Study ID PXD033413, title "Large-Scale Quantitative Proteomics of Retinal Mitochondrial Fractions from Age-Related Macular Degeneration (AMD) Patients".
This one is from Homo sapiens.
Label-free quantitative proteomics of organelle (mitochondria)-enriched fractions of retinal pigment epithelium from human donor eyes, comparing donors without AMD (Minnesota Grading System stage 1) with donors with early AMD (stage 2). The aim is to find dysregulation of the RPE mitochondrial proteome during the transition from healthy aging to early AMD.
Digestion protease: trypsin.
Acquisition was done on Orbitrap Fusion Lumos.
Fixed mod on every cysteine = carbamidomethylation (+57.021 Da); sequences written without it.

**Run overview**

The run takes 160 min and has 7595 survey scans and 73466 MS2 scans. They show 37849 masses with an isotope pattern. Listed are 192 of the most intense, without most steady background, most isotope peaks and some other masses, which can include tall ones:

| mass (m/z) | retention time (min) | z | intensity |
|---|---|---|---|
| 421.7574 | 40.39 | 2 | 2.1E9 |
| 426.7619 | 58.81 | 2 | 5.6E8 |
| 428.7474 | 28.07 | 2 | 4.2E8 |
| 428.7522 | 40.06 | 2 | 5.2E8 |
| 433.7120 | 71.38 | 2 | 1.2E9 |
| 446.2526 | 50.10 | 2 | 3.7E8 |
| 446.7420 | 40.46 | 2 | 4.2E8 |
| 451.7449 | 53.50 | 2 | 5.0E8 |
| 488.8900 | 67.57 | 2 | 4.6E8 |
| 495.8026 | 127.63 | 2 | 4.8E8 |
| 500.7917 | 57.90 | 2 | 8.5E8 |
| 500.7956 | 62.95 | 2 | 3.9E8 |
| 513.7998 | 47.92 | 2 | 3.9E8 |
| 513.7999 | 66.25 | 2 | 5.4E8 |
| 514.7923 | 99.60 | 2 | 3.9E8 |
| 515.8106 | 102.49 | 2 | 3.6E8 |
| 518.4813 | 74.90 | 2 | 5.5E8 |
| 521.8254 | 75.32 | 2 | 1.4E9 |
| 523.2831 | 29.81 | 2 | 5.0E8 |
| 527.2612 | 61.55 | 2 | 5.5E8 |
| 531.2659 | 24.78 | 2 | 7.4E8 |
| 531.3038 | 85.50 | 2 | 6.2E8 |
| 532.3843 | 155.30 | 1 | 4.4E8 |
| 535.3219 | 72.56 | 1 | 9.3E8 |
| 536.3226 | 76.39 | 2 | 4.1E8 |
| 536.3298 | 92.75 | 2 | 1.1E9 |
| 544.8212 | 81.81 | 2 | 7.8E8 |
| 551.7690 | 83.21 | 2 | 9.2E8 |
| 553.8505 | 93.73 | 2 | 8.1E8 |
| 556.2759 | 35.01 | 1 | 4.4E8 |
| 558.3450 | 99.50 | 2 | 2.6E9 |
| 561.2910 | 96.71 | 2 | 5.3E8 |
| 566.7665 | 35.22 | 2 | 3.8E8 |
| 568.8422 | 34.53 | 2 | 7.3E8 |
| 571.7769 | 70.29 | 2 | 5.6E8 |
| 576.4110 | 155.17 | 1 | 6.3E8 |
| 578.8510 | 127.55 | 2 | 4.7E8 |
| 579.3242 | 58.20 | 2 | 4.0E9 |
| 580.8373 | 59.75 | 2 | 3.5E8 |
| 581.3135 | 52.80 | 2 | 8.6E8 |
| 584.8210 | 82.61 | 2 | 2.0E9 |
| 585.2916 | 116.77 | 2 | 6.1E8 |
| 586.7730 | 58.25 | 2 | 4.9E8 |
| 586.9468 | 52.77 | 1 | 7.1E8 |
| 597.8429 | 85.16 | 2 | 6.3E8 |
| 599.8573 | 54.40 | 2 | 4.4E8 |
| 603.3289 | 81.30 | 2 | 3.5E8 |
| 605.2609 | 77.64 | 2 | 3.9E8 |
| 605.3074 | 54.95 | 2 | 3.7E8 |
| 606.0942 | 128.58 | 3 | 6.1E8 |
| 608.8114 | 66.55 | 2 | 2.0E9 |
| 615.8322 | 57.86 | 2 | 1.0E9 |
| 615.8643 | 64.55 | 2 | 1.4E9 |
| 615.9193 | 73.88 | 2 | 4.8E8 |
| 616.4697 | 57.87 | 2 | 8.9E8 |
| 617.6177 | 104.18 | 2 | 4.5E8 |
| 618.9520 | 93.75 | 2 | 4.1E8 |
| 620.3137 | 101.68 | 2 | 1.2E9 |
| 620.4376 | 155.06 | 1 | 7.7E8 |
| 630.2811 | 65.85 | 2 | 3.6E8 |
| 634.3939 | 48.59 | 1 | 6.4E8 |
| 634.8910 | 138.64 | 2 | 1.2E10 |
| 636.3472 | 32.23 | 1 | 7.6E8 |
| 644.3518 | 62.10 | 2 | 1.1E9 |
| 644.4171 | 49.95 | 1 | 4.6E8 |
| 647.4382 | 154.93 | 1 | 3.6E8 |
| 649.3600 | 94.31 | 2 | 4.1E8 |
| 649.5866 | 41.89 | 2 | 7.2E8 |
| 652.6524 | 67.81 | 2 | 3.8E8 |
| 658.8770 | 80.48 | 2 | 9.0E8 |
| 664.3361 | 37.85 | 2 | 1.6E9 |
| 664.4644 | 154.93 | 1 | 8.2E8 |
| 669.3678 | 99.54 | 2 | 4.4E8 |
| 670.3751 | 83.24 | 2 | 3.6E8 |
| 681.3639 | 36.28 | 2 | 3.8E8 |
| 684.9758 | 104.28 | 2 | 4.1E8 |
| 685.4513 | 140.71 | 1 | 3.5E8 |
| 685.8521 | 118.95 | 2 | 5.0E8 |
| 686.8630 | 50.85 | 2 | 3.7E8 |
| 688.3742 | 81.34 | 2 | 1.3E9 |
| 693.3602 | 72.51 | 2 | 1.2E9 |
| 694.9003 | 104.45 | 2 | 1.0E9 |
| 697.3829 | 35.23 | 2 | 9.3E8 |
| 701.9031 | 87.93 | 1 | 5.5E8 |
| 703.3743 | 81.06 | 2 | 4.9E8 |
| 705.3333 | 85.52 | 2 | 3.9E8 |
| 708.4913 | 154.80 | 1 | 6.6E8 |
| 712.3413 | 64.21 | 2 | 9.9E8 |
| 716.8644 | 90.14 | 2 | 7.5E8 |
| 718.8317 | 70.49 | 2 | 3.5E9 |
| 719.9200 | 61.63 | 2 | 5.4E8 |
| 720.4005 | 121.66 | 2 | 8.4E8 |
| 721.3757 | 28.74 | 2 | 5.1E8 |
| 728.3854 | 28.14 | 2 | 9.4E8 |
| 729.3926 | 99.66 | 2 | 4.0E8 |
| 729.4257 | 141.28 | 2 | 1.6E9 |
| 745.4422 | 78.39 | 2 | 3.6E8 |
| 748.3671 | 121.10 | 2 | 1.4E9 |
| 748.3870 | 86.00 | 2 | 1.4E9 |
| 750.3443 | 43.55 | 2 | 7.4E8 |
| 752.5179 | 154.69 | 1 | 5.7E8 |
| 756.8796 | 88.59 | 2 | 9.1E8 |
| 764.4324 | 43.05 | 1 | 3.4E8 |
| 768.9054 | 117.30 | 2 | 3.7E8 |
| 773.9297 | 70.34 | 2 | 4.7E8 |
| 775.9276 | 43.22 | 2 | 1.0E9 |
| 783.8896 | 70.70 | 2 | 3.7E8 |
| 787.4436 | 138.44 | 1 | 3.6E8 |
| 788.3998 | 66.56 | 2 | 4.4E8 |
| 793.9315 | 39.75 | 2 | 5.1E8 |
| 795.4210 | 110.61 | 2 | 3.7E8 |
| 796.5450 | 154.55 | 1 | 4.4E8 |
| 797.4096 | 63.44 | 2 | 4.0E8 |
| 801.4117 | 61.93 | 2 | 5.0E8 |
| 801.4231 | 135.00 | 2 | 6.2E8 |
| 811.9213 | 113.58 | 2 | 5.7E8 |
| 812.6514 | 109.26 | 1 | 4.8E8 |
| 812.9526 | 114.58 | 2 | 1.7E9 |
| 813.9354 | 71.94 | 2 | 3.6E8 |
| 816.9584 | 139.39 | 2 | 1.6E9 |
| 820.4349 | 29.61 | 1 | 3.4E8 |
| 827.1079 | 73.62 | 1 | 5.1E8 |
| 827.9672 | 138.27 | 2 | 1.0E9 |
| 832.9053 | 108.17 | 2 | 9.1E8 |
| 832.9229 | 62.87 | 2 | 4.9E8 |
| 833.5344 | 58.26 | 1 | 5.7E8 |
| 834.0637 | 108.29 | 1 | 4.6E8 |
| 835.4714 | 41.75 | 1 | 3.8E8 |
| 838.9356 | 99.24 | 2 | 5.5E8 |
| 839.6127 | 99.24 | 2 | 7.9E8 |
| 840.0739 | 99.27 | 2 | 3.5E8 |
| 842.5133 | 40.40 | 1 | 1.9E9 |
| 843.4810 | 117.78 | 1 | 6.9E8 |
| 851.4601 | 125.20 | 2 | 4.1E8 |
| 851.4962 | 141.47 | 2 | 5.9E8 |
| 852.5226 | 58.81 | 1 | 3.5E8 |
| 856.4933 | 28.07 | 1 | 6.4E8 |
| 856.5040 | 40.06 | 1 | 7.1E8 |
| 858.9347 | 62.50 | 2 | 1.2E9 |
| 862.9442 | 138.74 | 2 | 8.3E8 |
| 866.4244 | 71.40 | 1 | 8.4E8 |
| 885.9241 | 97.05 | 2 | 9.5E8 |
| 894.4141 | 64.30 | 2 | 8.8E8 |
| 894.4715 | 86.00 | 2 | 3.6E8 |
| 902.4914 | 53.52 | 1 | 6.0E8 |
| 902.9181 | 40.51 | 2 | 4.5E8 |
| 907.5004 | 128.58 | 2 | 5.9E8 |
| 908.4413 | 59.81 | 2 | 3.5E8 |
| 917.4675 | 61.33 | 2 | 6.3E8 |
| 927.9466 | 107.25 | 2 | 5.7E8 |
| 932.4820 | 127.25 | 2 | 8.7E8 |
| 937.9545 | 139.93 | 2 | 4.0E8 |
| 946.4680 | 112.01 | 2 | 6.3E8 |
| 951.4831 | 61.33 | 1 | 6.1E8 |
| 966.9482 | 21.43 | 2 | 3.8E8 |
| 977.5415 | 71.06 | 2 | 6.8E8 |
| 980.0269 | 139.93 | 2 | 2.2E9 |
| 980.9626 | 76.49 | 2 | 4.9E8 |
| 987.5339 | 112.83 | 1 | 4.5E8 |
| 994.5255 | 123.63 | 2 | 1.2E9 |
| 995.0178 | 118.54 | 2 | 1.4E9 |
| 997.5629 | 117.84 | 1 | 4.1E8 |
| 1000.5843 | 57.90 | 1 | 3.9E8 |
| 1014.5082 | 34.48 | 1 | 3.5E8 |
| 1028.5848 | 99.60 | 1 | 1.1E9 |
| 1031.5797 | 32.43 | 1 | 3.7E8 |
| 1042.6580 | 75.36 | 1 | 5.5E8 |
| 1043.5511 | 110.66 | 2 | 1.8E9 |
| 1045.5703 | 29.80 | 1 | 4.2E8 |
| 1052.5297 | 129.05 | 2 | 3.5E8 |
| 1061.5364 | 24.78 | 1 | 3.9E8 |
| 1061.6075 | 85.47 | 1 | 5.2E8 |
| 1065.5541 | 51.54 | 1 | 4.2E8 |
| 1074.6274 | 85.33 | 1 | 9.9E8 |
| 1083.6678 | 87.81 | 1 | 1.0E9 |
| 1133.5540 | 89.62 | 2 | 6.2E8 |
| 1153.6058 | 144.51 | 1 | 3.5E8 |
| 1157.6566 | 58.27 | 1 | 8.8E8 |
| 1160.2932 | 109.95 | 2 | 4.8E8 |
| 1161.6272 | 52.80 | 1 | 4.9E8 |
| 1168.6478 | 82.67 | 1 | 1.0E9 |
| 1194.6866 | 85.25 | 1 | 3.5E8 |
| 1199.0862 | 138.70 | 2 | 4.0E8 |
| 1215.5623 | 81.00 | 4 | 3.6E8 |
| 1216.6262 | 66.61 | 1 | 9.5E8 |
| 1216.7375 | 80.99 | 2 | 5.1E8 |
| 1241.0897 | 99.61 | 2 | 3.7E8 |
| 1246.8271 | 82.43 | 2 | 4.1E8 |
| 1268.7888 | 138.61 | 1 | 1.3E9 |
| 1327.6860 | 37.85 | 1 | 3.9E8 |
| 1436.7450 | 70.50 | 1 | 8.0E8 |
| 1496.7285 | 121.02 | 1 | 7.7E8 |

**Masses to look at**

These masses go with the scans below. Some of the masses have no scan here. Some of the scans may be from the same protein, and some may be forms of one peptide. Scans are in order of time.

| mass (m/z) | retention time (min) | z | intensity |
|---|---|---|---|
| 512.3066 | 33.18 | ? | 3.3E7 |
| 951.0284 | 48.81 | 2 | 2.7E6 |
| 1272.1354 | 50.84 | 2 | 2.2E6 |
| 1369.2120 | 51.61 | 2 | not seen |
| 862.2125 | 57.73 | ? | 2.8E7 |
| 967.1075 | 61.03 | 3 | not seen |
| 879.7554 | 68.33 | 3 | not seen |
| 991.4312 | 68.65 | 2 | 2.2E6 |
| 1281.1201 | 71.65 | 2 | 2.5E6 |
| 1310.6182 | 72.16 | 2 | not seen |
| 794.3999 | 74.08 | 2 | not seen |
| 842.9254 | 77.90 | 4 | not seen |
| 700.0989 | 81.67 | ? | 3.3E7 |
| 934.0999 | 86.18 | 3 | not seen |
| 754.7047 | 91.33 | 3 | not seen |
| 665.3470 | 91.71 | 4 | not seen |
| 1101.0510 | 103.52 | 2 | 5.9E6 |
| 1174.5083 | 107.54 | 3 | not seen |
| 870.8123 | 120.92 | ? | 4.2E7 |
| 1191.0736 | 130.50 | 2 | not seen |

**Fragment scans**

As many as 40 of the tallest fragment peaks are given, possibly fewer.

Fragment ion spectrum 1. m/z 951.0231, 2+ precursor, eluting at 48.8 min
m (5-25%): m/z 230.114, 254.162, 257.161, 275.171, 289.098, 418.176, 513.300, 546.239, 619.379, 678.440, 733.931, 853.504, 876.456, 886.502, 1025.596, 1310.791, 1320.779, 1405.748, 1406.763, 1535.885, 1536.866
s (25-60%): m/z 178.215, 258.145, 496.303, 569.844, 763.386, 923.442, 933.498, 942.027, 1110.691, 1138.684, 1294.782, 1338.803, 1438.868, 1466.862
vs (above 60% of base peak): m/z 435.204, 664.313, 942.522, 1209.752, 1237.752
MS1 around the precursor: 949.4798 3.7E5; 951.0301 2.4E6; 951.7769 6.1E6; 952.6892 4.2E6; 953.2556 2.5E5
Explained peaks:
* 230.114 = int TQ
* 254.162 = b2+
* 257.161 = y2-H2O+
* 258.145 = y2-NH3+
* 275.171 = y2+
* 289.098 = int QC
* 418.176 = y3-NH3+
* 435.204 = y3+
* 496.303 = b4+
* 513.300 = b9++
* 546.239 = y4-NH3+
* 569.844 = b10++
* 619.379 = b11++
* 664.313 = y5+
* 733.931 = b13++
* 763.386 = y6+
* 853.504 = b7+
* 876.456 = y7+
* 942.027 = p-H2O++
* 942.522 = p-NH3++
* 1025.596 = b9+
* 1110.691 = a10+
* 1138.684 = b10+
* 1209.752 = a11+
* 1237.752 = b11+
* 1320.779 = b12-H2O+
* 1338.803 = b12+
* 1405.748 = y12+
* 1406.763 = y12+ 13C
* 1438.868 = a13+
* 1466.862 = b13+
Shortlist:
- RPNKPLFTALVTQCQK, probability 99%

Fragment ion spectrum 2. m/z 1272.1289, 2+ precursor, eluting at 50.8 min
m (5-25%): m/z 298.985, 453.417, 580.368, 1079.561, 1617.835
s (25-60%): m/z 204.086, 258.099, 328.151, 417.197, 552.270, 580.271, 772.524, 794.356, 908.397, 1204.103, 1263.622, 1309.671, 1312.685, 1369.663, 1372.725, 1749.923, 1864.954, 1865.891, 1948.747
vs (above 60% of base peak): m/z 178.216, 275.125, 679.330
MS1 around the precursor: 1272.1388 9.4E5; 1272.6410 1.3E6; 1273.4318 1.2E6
Explained peaks:
* 275.125 = b2+
* 328.151 = b3-H2O+
* 417.197 = b4+
* 552.270 = a5+
* 580.271 = b5+
* 679.330 = b6+
* 794.356 = b7+
* 908.397 = b8+
* 1079.561 = y9+
* 1263.622 = p-NH3++
* 1309.671 = y11+
* 1617.835 = y14-H2O+
* 1749.923 = y15+
* 1864.954 = y16+
Shortlist:
- HHAAYVN[Deamidated]NLNVTEEKYQEALAK, probability 85%

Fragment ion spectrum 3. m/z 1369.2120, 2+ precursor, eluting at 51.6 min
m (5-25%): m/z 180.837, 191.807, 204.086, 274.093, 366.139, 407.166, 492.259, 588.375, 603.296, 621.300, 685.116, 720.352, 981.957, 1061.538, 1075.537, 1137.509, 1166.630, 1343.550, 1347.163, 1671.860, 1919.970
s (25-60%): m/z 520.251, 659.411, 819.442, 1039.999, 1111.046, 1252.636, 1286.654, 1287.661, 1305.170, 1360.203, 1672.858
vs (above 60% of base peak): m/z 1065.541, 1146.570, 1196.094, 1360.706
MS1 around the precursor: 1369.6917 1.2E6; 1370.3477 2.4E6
Explained peaks:
* 407.166 = b4+
* 492.259 = a5+
* 520.251 = b5+
* 588.375 = y6+
* 603.296 = b6-H2O+
* 621.300 = b6+
* 659.411 = y7+
* 819.442 = b8+
* 1039.999 = b19++
* 1075.537 = b20++
* 1111.046 = b21++
* 1146.570 = b22++
* 1196.094 = b23++
* 1252.636 = b24++
* 1286.654 = b12+
* 1287.661 = b25-NH3++
* 1305.170 = y25-NH3++
* 1360.203 = p-H2O++
* 1360.706 = p-NH3++
Shortlist:
- [Gln->pyro-Glu]-QGTHITVVSHSRPVGHCLEAAAVLSK, probability 90%

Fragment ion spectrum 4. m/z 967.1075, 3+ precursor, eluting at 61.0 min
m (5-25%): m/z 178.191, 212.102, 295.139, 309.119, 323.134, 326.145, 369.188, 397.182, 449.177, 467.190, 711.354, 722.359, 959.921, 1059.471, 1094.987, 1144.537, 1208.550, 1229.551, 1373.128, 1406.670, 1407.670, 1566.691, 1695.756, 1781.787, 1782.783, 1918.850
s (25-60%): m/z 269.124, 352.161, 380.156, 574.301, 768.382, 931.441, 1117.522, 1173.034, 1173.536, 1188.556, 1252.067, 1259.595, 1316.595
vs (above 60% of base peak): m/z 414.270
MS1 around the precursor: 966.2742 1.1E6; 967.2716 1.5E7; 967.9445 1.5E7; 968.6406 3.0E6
Explained peaks:
* 212.102 = int PN
* 269.124 = b3+
* 309.119 = b4-NH3+
* 326.145 = b4+
* 369.188 = a5+
* 380.156 = b5-NH3+
* 397.182 = b5+
* 414.270 = y4+
* 467.190 = b6-NH3+
* 574.301 = y5+
* 768.382 = y7+
* 931.441 = y8+
* 959.921 = y16++
* 1059.471 = y18++
* 1094.987 = b22++
* 1117.522 = y9+
* 1144.537 = y20++
* 1173.034 = y21++
* 1173.536 = y21++ 13C
* 1188.556 = y10+
* 1208.550 = y22++
* 1252.067 = y23++
* 1259.595 = y11+
* 1316.595 = b15-NH3+
* 1373.128 = y26++
* 1406.670 = y12+
* 1407.670 = y12+ 13C
* 1566.691 = y13+
* 1781.787 = y15+
* 1782.783 = b19+
* 1918.850 = y16+
Shortlist:
- GPNGASAGVAAQHSQCFAAWYGHCPGLK, probability 99%

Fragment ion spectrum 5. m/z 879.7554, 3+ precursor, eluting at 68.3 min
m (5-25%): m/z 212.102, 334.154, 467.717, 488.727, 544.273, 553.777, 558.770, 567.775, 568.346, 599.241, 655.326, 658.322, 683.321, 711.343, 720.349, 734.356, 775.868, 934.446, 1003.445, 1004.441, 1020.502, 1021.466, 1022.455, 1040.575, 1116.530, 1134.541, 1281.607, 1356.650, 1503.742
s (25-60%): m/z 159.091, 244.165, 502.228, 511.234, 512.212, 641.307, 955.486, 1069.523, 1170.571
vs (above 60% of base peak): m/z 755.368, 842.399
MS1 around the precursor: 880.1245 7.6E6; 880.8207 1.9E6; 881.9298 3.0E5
Explained peaks:
* 159.091 = imm. W
* 212.102 = int PN
* 244.165 = y2+
* 334.154 = int FW
* 467.717 = b9++
* 502.228 = b10-H2O++
* 511.234 = b10++
* 512.212 = int PNGGGE
* 544.273 = y6+
* 558.770 = b11-H2O++
* 567.775 = b11++
* 641.307 = b12++
* 655.326 = a7+
* 658.322 = y7+
* 683.321 = b7+
* 734.356 = b13++
* 755.368 = y8+
* 775.868 = b14-H2O++
* 842.399 = y9+
* 955.486 = y10+
* 1003.445 = b10-H2O+
* 1004.441 = b10-NH3+
* 1021.466 = b10+
* 1069.523 = y11+
* 1116.530 = b11-H2O+
* 1134.541 = b11+
* 1170.571 = y12+
* 1281.607 = b12+
* 1356.650 = y13+
* 1503.742 = y14+
Shortlist:
- FNGGGHINHSIFWTNLSPNGGGEPK, probability 99%

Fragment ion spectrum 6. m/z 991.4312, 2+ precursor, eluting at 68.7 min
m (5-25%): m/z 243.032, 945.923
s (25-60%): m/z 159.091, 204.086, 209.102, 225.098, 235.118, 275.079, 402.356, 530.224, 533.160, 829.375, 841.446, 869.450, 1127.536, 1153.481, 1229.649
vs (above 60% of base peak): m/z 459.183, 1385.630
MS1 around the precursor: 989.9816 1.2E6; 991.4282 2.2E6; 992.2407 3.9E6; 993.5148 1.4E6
Explained peaks:
* 159.091 = imm. W
* 275.079 = b2+
* 459.183 = y4+
* 530.224 = y5+
* 533.160 = b4+
* 829.375 = y7+
* 1153.481 = b9+
Shortlist:
- NCEEKDYTIWLAHSTD, probability 90%

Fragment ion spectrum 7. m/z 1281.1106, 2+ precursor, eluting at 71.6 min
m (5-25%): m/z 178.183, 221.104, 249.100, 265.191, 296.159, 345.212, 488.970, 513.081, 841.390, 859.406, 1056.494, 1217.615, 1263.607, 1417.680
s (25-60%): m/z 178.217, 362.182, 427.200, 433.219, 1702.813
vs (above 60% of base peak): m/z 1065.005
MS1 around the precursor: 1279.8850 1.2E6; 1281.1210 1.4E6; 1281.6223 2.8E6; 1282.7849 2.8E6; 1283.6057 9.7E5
Explained peaks:
* 221.104 = a2+
* 249.100 = b2+
* 296.159 = int PPT
* 345.212 = y3+
* 362.182 = b3+
* 427.200 = int PPTM
* 433.219 = b4+
* 859.406 = b8+
* 1056.494 = b21-H2O++
* 1065.005 = y21++
* 1417.680 = y14+
* 1702.813 = y17+
Shortlist:
- [Gln->pyro-Glu]-QHLAPPTMPTSPSSEQVGEATSPTK, probability 90%

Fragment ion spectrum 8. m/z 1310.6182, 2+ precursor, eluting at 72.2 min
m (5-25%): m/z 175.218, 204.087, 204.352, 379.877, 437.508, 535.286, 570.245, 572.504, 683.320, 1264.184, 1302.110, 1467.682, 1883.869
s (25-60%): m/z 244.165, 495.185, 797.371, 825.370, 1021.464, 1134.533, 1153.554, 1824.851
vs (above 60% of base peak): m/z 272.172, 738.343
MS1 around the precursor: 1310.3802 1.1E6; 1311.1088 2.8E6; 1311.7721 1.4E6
Explained peaks:
* 244.165 = y2+
* 495.185 = int PN[Ammonia-loss]GGGE
* 570.245 = b6+
* 683.320 = b7+
* 738.343 = y8+
* 797.371 = b8+
* 825.370 = y9+
* 1021.464 = b10+
* 1134.533 = b11+
* 1153.554 = y12+
* 1302.110 = p-NH3++
* 1467.682 = b13+
Shortlist:
- FNGGGHINHSIFWTNLSPN[Ammonia-loss]GGGEPK, probability 35%

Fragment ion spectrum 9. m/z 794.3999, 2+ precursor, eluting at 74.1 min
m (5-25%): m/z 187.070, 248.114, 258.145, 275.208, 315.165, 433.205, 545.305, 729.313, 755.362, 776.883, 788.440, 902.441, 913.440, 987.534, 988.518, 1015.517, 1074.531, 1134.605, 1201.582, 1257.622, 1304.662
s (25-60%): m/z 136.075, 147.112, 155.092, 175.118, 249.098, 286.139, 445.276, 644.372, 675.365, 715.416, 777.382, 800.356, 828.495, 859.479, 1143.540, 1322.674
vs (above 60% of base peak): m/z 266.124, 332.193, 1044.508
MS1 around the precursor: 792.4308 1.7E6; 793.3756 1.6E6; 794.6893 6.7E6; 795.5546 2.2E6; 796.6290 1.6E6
Explained peaks:
* 147.112 = y1+
* 248.114 = b2-H2O+
* 249.098 = b2-NH3+
* 258.145 = y2-NH3+
* 266.124 = b2+
* 315.165 = y3-NH3+
* 332.193 = y3+
* 445.276 = y4+
* 675.365 = y6+
* 729.313 = b6+
* 788.440 = y7+
* 800.356 = b7+
* 859.479 = y8+
* 913.440 = b8+
* 987.534 = y9+
* 1134.605 = y10+
* 1143.540 = b10+
* 1304.662 = y12-H2O+
* 1322.674 = y12+
Shortlist:
- HQGMFQALTEIGQK, probability 99%

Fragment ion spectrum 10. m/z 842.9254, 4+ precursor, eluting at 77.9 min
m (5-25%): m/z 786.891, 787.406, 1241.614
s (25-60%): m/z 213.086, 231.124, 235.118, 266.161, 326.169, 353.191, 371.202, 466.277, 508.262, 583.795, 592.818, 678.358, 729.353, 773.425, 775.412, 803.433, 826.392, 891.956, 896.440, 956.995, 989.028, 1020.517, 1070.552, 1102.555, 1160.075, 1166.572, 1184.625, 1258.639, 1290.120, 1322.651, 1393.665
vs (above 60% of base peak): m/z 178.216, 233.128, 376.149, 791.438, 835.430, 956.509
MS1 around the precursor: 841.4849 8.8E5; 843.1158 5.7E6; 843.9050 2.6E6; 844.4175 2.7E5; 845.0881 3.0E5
Explained peaks:
* 213.086 = int PD
* 235.118 = int PH
* 266.161 = b2+
* 326.169 = int LPD
* 353.191 = b3+
* 371.202 = y3+
* 376.149 = int PYD
* 466.277 = b4+
* 508.262 = y4+
* 583.795 = b10++
* 678.358 = b6+
* 729.353 = b13++
* 773.425 = b7-H2O+
* 791.438 = b7+
* 803.433 = y14-CH4SO++
* 835.430 = y14++
* 896.440 = y7+
* 956.509 = y16++
* 1020.517 = y18++
* 1166.572 = b10+
* 1322.651 = y11+
Shortlist:
- KHSLPDLPYDYGALEPHINAQIM[Oxidation]QLHHSK, probability 99%

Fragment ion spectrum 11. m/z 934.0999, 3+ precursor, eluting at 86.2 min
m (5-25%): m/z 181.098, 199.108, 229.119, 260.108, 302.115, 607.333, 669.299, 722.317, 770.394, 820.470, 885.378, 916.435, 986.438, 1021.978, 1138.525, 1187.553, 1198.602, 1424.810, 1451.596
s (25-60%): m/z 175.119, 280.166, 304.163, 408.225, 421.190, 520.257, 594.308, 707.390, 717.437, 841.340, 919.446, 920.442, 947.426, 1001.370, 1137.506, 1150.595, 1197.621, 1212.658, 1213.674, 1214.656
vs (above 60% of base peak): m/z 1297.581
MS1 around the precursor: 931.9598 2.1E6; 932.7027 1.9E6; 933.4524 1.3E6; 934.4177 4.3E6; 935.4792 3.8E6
Explained peaks: no assignments
Shortlist: unassigned

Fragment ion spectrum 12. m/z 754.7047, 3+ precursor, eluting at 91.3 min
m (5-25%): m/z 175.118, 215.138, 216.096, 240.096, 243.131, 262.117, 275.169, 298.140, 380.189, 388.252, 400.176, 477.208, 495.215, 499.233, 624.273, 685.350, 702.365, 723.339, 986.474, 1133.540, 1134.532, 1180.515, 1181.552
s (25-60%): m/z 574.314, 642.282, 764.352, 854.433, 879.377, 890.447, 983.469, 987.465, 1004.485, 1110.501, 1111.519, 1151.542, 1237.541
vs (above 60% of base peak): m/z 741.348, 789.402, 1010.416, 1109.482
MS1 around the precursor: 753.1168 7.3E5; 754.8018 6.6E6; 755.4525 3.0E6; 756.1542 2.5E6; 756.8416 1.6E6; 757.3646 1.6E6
Explained peaks:
* 215.138 = a2+
* 216.096 = int NT
* 243.131 = b2+
* 262.117 = int FN
* 275.169 = y2+
* 380.189 = b3+
* 388.252 = y3+
* 477.208 = b4-H2O+
* 495.215 = b4+
* 574.314 = y5+
* 624.273 = b5-H2O+
* 642.282 = b5+
* 685.350 = y6-NH3+
* 702.365 = y6+
* 723.339 = b6-H2O+
* 741.348 = b6+
* 789.402 = y7+
* 854.433 = b7+
* 890.447 = y8+
* 983.469 = b8+
* 986.474 = y9-H2O+
* 987.465 = y9-NH3+
* 1004.485 = y9+
* 1133.540 = y10-H2O+
* 1134.532 = y10-NH3+
Shortlist:
- EIHDFVLEQFNTSQGELQK, probability 99%

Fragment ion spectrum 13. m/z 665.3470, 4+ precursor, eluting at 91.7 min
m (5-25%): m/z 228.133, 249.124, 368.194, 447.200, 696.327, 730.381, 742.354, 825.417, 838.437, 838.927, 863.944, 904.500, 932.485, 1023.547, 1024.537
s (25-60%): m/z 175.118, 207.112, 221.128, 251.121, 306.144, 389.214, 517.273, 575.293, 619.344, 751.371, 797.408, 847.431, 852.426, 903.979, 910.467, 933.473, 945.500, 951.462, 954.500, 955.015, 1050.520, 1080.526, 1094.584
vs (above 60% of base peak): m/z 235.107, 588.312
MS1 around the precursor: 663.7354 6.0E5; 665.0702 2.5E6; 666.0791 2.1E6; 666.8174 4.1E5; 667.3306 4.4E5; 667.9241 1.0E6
Explained peaks:
* 175.118 = y1+
* 228.133 = int QV
* 389.214 = y3+
* 447.200 = b4+
* 517.273 = y4+
* 575.293 = b5+
* 588.312 = y5+
* 751.371 = y6+
* 838.437 = b14-H2O++
* 838.927 = b14-NH3++
* 847.431 = b14++
* 852.426 = y7+
* 863.944 = y14++
* 903.979 = b15++
* 904.500 = a8+
* 932.485 = b8+
* 945.500 = b16-H2O++
* 954.500 = b16++
Shortlist:
- [Gln->pyro-Glu]-QTPHKPFLLFRDETLTYAQVDR, probability 90%
Apparently also in the isolation window: YAALYQPLFDK (2+, m/z 664.85): b2+ 235.107, b3+ 306.144, y5+ 619.344, y7+ 910.467, y8+ 1023.547, y9+ 1094.584

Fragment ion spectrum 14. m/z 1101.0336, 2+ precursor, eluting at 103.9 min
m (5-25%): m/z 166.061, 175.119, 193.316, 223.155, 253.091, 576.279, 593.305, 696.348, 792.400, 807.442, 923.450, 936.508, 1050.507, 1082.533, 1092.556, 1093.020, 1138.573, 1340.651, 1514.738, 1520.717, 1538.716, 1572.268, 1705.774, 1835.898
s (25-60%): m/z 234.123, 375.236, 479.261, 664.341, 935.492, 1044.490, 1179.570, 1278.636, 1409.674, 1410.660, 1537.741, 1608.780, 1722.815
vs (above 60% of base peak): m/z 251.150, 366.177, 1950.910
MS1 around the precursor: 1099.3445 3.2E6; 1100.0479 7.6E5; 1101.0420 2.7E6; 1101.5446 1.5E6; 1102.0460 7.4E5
Explained peaks:
* 175.119 = y1+
* 223.155 = a2+
* 251.150 = b2+
* 253.091 = int HD
* 366.177 = b3+
* 375.236 = y3+
* 479.261 = b4+
* 576.279 = b10++
* 593.305 = b5+
* 664.341 = b6+
* 792.400 = b7+
* 807.442 = y7+
* 923.450 = b8+
* 935.492 = y8+
* 1044.490 = y18++
* 1179.570 = y10+
* 1278.636 = y11+
* 1409.674 = y12+
* 1520.717 = y13-NH3+
* 1537.741 = y13+
* 1608.780 = y14+
* 1705.774 = y15-NH3+
* 1722.815 = y15+
* 1835.898 = y16+
* 1950.910 = y17+
Shortlist:
- LHDINAQMVEDQGFLDSLR, probability 99%

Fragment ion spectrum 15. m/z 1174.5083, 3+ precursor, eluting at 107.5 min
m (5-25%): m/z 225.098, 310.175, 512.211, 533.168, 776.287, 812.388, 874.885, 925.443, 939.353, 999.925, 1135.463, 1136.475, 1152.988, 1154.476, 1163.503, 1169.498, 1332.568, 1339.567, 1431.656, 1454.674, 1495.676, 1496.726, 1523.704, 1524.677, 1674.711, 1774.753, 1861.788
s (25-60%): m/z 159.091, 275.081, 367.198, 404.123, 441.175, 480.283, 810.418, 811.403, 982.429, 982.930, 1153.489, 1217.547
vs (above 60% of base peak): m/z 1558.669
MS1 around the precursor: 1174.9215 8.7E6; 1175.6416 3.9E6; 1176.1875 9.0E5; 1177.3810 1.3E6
Relative to scan 6, this peptide measures about 1539.66 Da heavier. The peaks in common include that scan's b2+, b4+ and b9+.
Explained peaks:
* 159.091 = imm. W
* 225.098 = int HS
* 275.081 = b2+
* 310.175 = y2+
* 367.198 = y3+
* 404.123 = b3+
* 441.175 = int HSTD
* 480.283 = y4+
* 533.168 = b4+
* 776.287 = b6+
* 810.418 = y7+
* 925.443 = y8+
* 939.353 = b7+
* 982.429 = b16++
* 982.930 = b16++ 13C
* 999.925 = y17++
* 1135.463 = b9-H2O+
* 1136.475 = b9-NH3+
* 1152.988 = b19++
* 1153.489 = b9+
* 1217.547 = y10+
* 1332.568 = y11+
* 1339.567 = b10+
* 1523.704 = b12+
* 1558.669 = y13+
* 1774.753 = y15+
* 1861.788 = y16+
Shortlist:
- NCEEKDYTIWLAHSTDPEDYEDGCILGYK, probability 99%

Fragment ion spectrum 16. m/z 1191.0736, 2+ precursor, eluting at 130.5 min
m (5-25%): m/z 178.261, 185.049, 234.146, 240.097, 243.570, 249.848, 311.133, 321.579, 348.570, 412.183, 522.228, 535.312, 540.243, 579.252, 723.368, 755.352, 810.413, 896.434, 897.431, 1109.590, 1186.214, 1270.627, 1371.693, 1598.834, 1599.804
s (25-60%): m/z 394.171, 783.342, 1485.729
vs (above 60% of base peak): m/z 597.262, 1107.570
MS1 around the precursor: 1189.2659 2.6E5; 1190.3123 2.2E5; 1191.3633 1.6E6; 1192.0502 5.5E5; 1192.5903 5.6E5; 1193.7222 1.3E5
Explained peaks:
* 234.146 = y2+
* 240.097 = b2+
* 311.133 = b3+
* 394.171 = b4-H2O+
* 412.183 = b4+
* 522.228 = b5-H2O+
* 535.312 = y5+
* 540.243 = b5+
* 579.252 = b6-H2O+
* 597.262 = b6+
* 723.368 = y7+
* 755.352 = a7+
* 783.342 = b7+
* 810.413 = y8+
* 896.434 = b8+
* 897.431 = y9+
* 1107.570 = y11+
* 1270.627 = y12+
* 1371.693 = y13+
* 1485.729 = y14+
* 1598.834 = y15+
Shortlist:
- [Gln->pyro-Glu]-QQATQGWINTYPLSSGMSTISK, probability 99%

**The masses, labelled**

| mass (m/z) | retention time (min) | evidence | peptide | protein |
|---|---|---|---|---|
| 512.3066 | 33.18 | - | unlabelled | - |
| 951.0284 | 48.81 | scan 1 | RPNKPLFTALVTQCQK | NAXE |
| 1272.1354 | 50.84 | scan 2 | HHAAYVN[Deamidated]NLNVTEEKYQEALAK | SOD2 |
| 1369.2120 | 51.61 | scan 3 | [Gln->pyro-Glu]-QGTHITVVSHSRPVGHCLEAAAVLSK | PDHB |
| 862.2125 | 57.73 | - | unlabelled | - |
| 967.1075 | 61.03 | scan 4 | GPNGASAGVAAQHSQCFAAWYGHCPGLK | PDHB |
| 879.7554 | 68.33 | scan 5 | FNGGGHINHSIFWTNLSPNGGGEPK | SOD2 |
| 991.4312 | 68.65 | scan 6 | NCEEKDYTIWLAHSTD | SORT1 |
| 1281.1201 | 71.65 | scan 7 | [Gln->pyro-Glu]-QHLAPPTMPTSPSSEQVGEATSPTK | KCNQ4 |
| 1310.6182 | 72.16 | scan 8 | FNGGGHINHSIFWTNLSPN[Ammonia-loss]GGGEPK (only a guess) | SOD2, if the peptide is right |
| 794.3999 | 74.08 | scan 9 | HQGMFQALTEIGQK | SLC25A35 |
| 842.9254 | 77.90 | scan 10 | KHSLPDLPYDYGALEPHINAQIM[Oxidation]QLHHSK | SOD2 |
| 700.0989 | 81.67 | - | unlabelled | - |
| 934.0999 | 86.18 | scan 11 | unlabelled | - |
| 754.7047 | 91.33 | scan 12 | EIHDFVLEQFNTSQGELQK | PI4KA |
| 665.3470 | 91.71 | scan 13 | [Gln->pyro-Glu]-QTPHKPFLLFRDETLTYAQVDR | SLC27A2 |
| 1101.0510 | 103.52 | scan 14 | LHDINAQMVEDQGFLDSLR | AP2B1 |
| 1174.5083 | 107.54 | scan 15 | NCEEKDYTIWLAHSTDPEDYEDGCILGYK | SORT1 |
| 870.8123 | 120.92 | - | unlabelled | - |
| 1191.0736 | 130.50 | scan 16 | [Gln->pyro-Glu]-QQATQGWINTYPLSSGMSTISK | PI4KA |

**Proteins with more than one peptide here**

- Scans 2, 5 and 10: 3 peptides of Superoxide dismutase [Mn], mitochondrial (SOD2, P04179). These scans cover residues 25-75 and 90-114 of its 222 residues. Scan 8 may belong here too.
- Scans 3 and 4: 2 peptides of Pyruvate dehydrogenase E1 component subunit beta, mitochondrial (PDHB, P11177). These scans cover residues 146-173 and 233-258 of its 359 residues.
- Scans 6 and 15: 2 peptides of Sortilin (SORT1, Q99523). These scans cover residues 611-639 of its 831 residues.
- Scans 12 and 16: 2 peptides of Phosphatidylinositol 4-kinase alpha (PI4KA, P42356). These scans cover residues 398-416 and 1446-1467 of its 2102 residues.